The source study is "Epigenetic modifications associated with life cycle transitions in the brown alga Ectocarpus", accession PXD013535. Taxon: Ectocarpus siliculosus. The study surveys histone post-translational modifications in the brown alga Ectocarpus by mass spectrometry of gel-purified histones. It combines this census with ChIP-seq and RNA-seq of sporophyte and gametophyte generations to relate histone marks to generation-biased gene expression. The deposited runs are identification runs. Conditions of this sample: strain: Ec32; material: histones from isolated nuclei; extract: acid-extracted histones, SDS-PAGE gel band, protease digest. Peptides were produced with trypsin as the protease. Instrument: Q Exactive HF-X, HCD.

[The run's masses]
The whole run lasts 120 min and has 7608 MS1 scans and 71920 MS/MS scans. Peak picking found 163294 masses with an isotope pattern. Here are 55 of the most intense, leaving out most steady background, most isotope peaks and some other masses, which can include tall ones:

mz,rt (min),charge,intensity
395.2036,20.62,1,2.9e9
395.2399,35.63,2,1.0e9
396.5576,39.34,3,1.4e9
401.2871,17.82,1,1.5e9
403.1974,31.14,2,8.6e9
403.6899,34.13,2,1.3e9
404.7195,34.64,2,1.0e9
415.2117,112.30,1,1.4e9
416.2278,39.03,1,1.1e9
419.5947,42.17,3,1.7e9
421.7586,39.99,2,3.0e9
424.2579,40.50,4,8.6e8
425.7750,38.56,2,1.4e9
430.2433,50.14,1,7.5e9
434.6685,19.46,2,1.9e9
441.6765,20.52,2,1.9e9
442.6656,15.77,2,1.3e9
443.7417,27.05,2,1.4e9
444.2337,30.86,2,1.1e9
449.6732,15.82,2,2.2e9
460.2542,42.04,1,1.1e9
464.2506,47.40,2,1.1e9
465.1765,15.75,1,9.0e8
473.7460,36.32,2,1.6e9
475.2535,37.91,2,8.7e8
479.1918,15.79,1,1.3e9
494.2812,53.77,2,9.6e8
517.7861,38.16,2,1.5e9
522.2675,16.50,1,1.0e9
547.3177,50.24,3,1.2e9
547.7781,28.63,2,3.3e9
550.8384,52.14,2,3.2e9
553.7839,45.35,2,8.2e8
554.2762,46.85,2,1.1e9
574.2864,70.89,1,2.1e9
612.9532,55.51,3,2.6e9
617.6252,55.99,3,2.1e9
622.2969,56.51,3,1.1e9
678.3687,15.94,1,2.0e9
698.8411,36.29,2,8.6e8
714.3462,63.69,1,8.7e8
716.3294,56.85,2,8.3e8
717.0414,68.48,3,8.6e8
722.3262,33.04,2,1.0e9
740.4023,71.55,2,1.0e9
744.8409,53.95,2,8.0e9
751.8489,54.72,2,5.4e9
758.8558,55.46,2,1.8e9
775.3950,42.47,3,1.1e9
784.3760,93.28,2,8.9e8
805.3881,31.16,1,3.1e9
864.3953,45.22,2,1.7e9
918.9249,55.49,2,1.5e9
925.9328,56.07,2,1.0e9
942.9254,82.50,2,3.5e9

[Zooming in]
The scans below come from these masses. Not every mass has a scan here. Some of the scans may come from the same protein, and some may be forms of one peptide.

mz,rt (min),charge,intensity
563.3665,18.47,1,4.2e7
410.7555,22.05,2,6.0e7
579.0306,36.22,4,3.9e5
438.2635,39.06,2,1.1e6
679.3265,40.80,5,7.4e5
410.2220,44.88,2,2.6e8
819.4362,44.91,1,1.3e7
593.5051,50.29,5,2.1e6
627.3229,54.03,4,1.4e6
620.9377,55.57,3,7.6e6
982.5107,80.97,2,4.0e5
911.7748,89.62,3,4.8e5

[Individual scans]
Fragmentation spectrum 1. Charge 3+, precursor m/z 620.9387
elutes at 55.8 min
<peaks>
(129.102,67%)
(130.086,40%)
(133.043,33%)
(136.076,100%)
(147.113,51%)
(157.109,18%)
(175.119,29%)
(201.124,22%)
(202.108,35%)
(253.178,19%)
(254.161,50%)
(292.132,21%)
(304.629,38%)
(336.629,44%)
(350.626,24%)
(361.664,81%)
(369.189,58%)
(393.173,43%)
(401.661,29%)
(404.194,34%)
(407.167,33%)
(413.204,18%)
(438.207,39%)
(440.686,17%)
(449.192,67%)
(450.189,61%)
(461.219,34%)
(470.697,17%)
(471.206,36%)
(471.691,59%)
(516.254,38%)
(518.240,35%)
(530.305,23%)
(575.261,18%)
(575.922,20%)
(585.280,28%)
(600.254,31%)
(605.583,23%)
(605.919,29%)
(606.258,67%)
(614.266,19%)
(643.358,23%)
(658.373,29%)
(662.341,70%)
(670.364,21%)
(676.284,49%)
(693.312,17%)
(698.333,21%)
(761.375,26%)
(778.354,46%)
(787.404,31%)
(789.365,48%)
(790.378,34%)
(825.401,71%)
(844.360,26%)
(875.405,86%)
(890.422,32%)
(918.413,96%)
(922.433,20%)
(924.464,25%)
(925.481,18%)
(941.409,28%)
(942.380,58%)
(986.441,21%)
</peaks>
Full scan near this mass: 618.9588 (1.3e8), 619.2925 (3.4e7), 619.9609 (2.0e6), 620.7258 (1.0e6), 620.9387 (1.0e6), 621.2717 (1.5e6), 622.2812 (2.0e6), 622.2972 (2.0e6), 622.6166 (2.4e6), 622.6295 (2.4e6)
Identified fragments: -
Hits: no reliable match

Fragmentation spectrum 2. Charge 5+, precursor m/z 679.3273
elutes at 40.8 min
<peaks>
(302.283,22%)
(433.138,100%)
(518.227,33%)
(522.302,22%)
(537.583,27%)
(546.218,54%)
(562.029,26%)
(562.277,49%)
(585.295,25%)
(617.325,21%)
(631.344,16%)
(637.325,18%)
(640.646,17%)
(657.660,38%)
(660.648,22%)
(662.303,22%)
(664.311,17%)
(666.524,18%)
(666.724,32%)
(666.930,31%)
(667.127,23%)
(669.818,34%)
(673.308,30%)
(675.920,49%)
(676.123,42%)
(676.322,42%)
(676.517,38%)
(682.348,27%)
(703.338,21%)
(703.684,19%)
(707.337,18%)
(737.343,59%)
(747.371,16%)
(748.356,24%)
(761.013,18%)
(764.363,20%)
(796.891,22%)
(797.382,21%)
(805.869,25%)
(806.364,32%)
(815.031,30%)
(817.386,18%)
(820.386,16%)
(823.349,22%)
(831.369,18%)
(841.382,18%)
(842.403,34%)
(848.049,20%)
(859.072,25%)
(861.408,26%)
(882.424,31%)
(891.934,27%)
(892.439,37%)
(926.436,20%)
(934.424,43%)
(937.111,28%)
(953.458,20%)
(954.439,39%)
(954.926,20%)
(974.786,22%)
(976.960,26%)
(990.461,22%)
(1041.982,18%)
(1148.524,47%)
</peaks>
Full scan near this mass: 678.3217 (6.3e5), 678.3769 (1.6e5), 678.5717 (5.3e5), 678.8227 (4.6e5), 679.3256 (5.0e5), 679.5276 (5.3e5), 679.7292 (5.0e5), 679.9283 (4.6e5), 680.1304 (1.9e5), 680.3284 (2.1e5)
Identified fragments: 522.302 = y4; 537.583 = y13(3+); 585.295 = b6; 637.325 = y5; 640.646 = b19(3+); 660.648 = y18(3+); 666.524 = parent-CH4SO(5+); 666.724 = parent-CH4SO(5+) iso1; 666.930 = parent-CH4SO(5+) iso2; 667.127 = parent-CH4SO(5+) iso3; 675.920 = parent-NH3(5+); 676.123 = parent-NH3(5+) iso1; 676.322 = parent-NH3(5+) iso2; 676.517 = parent-NH3(5+) iso3; 703.338 = y19(3+); 707.337 = b13(2+); 737.343 = y12(2+); 748.356 = b7; 764.363 = b15(2+); 805.869 = y13(2+); 806.364 = y13(2+) iso1; 820.386 = y22(3+); 841.382 = y7; 842.403 = b17(2+); 882.424 = y24(3+); 891.934 = b18(2+); 892.439 = b18(2+) iso1; 934.424 = b9; 953.458 = y17-NH3(2+); 974.786 = y26(3+); 990.461 = y18(2+); 1148.524 = b11
Hits:
- KAGDVNYADVDHKGGGVVHFNNKEGM[Oxidation]DYALR - 90%

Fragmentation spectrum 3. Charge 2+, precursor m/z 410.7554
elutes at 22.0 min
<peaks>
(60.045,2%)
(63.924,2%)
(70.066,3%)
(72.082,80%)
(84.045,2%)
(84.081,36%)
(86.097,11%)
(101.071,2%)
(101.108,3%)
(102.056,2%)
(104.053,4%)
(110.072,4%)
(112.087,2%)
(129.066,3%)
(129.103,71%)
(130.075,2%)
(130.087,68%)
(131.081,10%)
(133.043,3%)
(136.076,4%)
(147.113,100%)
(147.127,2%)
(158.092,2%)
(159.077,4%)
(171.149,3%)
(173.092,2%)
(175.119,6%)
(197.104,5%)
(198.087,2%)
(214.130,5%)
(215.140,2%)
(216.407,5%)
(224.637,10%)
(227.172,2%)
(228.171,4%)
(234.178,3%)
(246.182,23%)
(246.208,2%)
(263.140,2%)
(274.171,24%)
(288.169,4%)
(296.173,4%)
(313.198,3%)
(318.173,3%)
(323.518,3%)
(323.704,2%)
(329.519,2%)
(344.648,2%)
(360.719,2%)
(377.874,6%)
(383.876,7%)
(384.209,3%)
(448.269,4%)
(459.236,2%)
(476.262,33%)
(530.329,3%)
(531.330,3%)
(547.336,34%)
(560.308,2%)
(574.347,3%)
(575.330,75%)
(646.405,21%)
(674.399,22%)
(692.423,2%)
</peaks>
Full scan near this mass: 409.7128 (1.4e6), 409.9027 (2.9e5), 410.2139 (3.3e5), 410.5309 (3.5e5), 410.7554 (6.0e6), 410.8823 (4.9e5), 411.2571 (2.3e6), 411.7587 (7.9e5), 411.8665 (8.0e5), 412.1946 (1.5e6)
Identified fragments: 72.082 = imm V; 84.081 = imm K-NH3; 101.108 = imm K; 112.087 = imm R-NH3; 129.103 = y1-H2O; 130.087 = y1-NH3; 136.076 = imm Y; 147.113 = y1; 197.104 = b2-NH3; 214.130 = b2; 228.171 = y2-H2O; 246.182 = y2; 263.140 = VY internal; 288.169 = b5(2+); 296.173 = b3-NH3; 313.198 = b3; 448.269 = a4; 459.236 = b4-NH3; 476.262 = b4; 547.336 = a5; 575.330 = b5; 646.405 = a6; 674.399 = b6
Hits:
- GRVYVVK - 90%

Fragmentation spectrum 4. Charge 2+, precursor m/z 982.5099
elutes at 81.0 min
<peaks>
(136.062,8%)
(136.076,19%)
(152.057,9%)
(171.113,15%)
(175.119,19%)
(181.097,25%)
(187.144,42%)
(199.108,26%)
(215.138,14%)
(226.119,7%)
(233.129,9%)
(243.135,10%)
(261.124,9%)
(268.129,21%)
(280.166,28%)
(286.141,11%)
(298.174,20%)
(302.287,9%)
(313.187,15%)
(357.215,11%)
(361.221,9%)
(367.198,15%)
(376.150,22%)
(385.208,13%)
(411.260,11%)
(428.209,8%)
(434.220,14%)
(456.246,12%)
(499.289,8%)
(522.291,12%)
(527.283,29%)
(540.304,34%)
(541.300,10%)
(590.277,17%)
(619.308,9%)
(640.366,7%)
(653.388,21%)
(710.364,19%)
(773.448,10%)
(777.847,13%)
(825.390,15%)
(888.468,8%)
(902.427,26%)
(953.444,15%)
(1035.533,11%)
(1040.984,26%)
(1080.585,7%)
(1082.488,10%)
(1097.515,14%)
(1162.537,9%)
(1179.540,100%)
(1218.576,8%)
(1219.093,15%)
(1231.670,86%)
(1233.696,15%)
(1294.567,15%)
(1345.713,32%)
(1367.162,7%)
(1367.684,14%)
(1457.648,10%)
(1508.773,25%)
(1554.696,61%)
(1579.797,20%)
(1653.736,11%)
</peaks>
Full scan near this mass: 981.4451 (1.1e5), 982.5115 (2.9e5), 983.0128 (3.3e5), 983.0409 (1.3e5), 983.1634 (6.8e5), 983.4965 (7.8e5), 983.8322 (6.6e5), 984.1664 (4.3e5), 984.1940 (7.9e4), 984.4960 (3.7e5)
Identified fragments: 136.076 = imm Y; 171.113 = a2; 175.119 = y1; 181.097 = b2-H2O; 199.108 = b2; 268.129 = b3-H2O; 286.141 = b3; 357.215 = a4; 361.221 = y3; 367.198 = b4-H2O; 385.208 = b4; 456.246 = b5; 619.308 = b6; 773.448 = y7; 1231.670 = y11; 1345.713 = y12; 1508.773 = y13; 1579.797 = y14
Hits:
- PTSVAYNPVFDEVAISVR - 99%

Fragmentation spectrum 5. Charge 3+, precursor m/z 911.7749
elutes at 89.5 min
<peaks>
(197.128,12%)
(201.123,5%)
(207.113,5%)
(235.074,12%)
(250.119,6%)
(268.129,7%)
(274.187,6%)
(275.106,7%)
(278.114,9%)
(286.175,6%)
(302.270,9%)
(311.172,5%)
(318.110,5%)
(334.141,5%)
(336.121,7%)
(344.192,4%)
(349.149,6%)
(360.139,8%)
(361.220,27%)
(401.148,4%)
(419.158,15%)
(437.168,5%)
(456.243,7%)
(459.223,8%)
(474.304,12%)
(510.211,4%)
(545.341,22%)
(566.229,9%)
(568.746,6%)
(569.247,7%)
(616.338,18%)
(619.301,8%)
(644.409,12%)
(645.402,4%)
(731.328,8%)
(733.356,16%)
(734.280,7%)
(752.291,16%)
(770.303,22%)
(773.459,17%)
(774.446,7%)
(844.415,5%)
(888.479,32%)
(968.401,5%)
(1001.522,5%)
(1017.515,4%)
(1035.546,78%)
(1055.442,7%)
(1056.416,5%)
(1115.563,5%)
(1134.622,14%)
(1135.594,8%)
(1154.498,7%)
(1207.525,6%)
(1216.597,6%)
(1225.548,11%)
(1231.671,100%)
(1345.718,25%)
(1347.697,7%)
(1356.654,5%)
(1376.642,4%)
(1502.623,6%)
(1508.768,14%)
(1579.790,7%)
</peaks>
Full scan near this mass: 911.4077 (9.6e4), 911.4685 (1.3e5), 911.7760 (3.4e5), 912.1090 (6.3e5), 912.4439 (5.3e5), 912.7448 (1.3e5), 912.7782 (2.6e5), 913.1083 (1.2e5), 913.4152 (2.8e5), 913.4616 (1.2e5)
Compared with scan 4, this peptide measures about 769.30 Da heavier. The peaks in common include scan 4's y3, y7, y11, y12, y13 and y14. Moved by the same mass: scan 4's b2 to 968.401 (b9 here), b3 to 1055.442 (b10 here), b4 to 1154.498 (b11 here), b5 to 1225.548 (b12 here).
Identified fragments: 197.128 = PV internal; 201.123 = IS internal; 235.074 = b2; 250.119 = YN-CO internal; 274.187 = y2; 278.114 = YN internal; 311.172 = NPV internal; 318.110 = b3-H2O; 334.141 = FGE internal; 336.121 = b3; 344.192 = y3-NH3; 349.149 = AYN internal; 361.220 = y3; 419.158 = b4-H2O; 437.168 = b4; 456.243 = PTSVA internal; 459.223 = PVFD internal; 474.304 = y4; 545.341 = y5; 566.229 = b5-H2O; 616.338 = y11(2+); 644.409 = y6; 752.291 = b7-H2O; 770.303 = b7; 773.459 = y7; 888.479 = y8; 968.401 = b9; 1035.546 = y9; 1055.442 = b10; 1134.622 = y10; 1154.498 = b11; 1207.525 = b12-H2O; 1225.548 = b12; 1231.671 = y11; 1345.718 = y12; 1502.623 = b14; 1508.768 = y13; 1579.790 = y14
Hits:
- SM[Oxidation]TTFGEPTSVAYNPVFDEVAISVR - 99%

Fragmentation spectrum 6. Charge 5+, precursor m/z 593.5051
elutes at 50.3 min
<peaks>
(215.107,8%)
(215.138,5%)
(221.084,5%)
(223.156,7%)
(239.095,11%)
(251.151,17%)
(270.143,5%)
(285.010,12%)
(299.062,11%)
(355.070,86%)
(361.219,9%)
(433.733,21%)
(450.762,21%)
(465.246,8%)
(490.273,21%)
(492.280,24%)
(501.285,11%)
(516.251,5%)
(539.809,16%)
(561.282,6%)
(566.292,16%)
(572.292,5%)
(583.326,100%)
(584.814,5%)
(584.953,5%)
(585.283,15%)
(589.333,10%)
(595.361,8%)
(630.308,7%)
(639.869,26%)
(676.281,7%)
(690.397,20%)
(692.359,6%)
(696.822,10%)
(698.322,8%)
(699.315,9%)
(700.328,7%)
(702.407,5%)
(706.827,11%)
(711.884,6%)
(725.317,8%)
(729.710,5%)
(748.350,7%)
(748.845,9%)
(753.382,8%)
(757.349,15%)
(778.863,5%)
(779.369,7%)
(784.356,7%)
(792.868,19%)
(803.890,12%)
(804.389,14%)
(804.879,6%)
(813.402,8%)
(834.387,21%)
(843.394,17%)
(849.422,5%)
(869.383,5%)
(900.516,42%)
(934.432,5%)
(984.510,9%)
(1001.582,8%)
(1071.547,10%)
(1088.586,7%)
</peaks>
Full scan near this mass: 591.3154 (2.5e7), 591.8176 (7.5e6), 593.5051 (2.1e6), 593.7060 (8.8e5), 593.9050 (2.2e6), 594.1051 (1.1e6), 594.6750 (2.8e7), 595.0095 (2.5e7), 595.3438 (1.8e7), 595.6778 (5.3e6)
Identified fragments: 215.138 = TI internal; 361.219 = y3; 433.733 = y7(2+); 490.273 = y8(2+); 539.809 = y9(2+); 583.326 = y10(2+); 630.308 = b6; 639.869 = y11(2+); 690.397 = y12(2+); 706.827 = b12(2+); 729.710 = y19(3+); 748.350 = b13-H2O(2+); 748.845 = b13-NH3(2+); 757.349 = b13(2+); 784.356 = b14-NH3(2+); 792.868 = b14(2+); 834.387 = b15-H2O(2+); 843.394 = b15(2+); 849.422 = y7-NH3
Hits:
- KLDGSEFSNRYDTATISVLPHRDSVR - 90%

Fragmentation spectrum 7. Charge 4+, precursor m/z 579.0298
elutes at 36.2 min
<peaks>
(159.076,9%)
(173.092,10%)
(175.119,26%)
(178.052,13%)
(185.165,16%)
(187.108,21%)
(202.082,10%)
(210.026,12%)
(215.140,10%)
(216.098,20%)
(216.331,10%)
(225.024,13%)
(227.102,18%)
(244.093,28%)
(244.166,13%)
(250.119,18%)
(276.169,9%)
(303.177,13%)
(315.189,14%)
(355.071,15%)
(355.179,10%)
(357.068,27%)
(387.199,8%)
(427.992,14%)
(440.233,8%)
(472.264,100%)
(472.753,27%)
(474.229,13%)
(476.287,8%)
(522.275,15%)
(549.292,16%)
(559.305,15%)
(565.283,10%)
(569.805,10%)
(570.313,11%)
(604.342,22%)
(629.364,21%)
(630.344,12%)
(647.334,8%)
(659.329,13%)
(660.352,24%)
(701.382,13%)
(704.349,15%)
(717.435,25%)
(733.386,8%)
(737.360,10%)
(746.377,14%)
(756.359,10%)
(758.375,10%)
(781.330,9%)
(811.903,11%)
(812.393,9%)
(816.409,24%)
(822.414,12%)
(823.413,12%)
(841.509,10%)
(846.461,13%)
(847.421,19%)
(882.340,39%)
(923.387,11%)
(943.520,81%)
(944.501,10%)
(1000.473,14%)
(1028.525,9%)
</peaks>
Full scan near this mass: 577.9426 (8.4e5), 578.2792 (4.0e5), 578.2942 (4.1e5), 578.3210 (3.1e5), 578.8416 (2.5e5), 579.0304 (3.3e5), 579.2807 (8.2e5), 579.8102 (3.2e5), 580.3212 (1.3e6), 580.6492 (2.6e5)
Identified fragments: 216.098 = a3; 244.093 = b3; 565.283 = y16(3+); 659.329 = y5; 811.903 = y15(2+); 847.421 = y16(2+); 1028.525 = y10
Hits:
- AGDVNYADVDHKGGGVVHFNNK - 90%

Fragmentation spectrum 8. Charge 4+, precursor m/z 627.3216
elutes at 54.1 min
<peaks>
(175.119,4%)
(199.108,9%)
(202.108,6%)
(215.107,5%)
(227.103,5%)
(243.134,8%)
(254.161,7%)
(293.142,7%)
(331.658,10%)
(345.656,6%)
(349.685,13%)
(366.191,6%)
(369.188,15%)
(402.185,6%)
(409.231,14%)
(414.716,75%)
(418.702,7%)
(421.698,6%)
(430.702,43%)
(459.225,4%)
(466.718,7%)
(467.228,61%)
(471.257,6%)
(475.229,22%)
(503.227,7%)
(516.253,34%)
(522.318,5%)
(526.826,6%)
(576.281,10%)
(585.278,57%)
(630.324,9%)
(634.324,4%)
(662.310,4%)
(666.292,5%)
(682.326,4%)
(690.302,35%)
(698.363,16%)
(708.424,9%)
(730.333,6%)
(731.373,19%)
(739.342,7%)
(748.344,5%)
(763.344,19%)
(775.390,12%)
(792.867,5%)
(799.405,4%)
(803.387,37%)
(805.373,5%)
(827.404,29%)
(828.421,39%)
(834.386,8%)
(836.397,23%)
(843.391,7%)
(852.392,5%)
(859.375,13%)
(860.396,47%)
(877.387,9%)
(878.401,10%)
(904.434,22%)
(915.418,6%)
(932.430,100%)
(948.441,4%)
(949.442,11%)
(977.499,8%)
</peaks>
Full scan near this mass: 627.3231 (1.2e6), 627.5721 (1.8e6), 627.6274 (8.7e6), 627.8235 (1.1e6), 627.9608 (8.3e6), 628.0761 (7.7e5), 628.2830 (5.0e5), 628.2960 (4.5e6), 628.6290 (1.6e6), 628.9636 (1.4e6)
Identified fragments: 175.119 = y1; 199.108 = b4-NH3(2+); 409.231 = y3; 522.318 = y4; 698.363 = y18(3+); 708.424 = y6; 748.344 = b13-H2O(2+); 792.867 = b14(2+); 834.386 = b15-H2O(2+); 843.391 = b15(2+)
Hits:
- KLDGSEFSNRYDTATISVLPHR - 45%
- something else - 55%

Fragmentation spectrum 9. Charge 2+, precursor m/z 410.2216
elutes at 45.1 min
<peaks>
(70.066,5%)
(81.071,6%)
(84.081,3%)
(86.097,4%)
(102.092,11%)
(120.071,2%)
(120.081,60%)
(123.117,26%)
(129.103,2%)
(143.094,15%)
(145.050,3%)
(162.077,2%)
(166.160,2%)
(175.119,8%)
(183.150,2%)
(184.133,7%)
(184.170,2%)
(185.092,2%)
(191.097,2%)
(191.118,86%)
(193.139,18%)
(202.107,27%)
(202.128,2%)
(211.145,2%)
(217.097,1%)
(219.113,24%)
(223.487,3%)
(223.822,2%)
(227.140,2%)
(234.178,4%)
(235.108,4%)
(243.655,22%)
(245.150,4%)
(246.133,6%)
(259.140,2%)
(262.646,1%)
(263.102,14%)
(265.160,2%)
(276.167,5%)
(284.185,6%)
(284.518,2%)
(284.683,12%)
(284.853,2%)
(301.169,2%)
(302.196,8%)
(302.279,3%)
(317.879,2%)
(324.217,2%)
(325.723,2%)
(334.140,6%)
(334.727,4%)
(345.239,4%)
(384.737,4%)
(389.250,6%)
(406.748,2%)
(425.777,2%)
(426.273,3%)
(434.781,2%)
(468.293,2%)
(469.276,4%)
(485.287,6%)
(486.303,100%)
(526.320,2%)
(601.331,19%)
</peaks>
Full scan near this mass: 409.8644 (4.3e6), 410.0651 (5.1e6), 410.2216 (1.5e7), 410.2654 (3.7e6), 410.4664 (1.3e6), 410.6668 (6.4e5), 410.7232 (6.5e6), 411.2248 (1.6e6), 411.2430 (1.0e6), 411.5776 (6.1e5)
Identified fragments: 70.066 = imm P; 86.097 = imm L/I; 120.081 = imm F; 175.119 = y1; 183.150 = PL-CO internal; 191.118 = a2; 211.145 = PL internal; 219.113 = b2; 235.108 = FD-CO internal; 243.655 = y4(2+); 259.140 = y2-NH3; 263.102 = FD internal; 276.167 = y2; 301.169 = y5(2+); 334.140 = b3; 389.250 = y3; 468.293 = y4-H2O; 469.276 = y4-NH3; 486.303 = y4; 601.331 = y5
Hits:
- AFDPLTR - 95%

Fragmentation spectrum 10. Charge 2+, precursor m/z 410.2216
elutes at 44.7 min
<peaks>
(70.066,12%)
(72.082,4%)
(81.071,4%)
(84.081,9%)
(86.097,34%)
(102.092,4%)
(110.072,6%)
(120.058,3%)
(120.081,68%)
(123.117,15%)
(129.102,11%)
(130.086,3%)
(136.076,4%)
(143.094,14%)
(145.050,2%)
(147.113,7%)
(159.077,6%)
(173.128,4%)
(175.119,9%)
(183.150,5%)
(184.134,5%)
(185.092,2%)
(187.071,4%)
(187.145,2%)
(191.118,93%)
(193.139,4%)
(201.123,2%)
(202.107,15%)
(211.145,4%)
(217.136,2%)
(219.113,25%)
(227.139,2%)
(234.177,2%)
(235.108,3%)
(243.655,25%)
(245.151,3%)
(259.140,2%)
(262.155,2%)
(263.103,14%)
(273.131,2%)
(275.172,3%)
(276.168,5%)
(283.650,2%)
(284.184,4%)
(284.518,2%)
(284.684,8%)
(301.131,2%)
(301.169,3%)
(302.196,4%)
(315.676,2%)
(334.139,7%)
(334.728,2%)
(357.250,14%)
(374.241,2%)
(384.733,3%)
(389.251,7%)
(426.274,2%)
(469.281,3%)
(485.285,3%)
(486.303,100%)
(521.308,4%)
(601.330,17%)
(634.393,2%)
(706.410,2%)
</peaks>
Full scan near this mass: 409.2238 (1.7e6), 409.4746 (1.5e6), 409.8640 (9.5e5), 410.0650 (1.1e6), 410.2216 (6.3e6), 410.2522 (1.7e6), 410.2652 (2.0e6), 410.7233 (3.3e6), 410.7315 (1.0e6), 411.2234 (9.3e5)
Same precursor as scan 9 and at about the same time. Recurring here: that scan's b3, y1, y2, y3, y4, y4(2+), y5 and y5(2+).
Identified fragments: 70.066 = imm P; 86.097 = imm L/I; 120.081 = imm F; 175.119 = y1; 183.150 = PL-CO internal; 191.118 = a2; 211.145 = PL internal; 219.113 = b2; 235.108 = FD-CO internal; 243.655 = y4(2+); 259.140 = y2-NH3; 263.103 = FD internal; 276.168 = y2; 301.169 = y5(2+); 334.139 = b3; 389.251 = y3; 469.281 = y4-NH3; 486.303 = y4; 601.330 = y5
Hits:
- AFDPLTR - 95%

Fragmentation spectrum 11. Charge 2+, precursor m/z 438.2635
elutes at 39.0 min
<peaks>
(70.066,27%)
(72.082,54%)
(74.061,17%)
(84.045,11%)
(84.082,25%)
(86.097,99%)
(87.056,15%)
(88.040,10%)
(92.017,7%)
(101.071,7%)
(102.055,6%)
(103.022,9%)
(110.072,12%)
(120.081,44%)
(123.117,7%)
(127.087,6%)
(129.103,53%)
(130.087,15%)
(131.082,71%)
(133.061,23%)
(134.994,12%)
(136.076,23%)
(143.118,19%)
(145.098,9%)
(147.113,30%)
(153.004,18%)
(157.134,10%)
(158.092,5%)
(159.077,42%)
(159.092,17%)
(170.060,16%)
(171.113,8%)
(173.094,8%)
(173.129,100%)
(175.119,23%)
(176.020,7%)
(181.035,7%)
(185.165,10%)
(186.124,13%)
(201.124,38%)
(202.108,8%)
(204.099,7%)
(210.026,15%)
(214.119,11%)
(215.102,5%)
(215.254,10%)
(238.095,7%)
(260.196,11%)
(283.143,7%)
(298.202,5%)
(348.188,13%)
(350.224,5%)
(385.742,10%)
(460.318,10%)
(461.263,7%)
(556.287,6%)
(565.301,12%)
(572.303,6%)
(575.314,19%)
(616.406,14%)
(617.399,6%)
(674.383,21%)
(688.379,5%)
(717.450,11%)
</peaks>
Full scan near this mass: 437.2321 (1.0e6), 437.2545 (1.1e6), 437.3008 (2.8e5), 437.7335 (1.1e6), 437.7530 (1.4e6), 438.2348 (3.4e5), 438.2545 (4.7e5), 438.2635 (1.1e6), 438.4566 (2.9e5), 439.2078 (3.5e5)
Identified fragments: 72.082 = imm V; 74.061 = imm T; 84.082 = imm K-NH3; 86.097 = imm L/I; 129.103 = y1-H2O; 130.087 = y1-NH3; 131.082 = a2; 147.113 = y1; 159.077 = b2; 260.196 = y2; 350.224 = y7-H2O(2+); 385.742 = y8-H2O(2+); 460.318 = y4; 616.406 = y6; 717.450 = y7
Hits:
- SATGVSILK - 98%

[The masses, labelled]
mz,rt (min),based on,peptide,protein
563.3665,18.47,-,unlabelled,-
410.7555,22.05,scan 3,GRVYVVK,Alkaline phosphatase (D7FLI4)
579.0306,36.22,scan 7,AGDVNYADVDHKGGGVVHFNNK,RRM domain-containing protein (D8LPT5)
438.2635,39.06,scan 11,SATGVSILK,Alkaline phosphatase (D7FLI4)
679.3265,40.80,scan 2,KAGDVNYADVDHKGGGVVHFNNKEGM[Oxidation]DYALR,RRM domain-containing protein (D8LPT5)
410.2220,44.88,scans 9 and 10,AFDPLTR,Alkaline phosphatase (D7FLI4)
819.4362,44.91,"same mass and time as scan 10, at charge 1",AFDPLTR,Alkaline phosphatase (D7FLI4)
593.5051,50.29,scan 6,KLDGSEFSNRYDTATISVLPHRDSVR,RRM domain-containing protein (D8LPT5)
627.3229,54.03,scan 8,KLDGSEFSNRYDTATISVLPHR (only a guess),"RRM domain-containing protein (D8LPT5), if the peptide is right"
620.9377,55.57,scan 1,unlabelled,-
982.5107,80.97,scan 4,PTSVAYNPVFDEVAISVR,Alkaline phosphatase (D7FLI4)
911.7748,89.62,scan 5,SM[Oxidation]TTFGEPTSVAYNPVFDEVAISVR,Alkaline phosphatase (D7FLI4)

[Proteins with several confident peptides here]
- Scans 2, 6 and 7: 3 peptides of RRM domain-containing protein (Esi_0053_0089, D8LPT5). These scans cover residues 216-272 of its 313 residues. Scan 8 may belong here too.
- Scans 3, 4, 5, 9, 10 and 11: 5 peptides of Alkaline phosphatase (Esi_0016_0048, D7FLI4). These scans cover residues 32-40 and 55-93 of its 503 residues.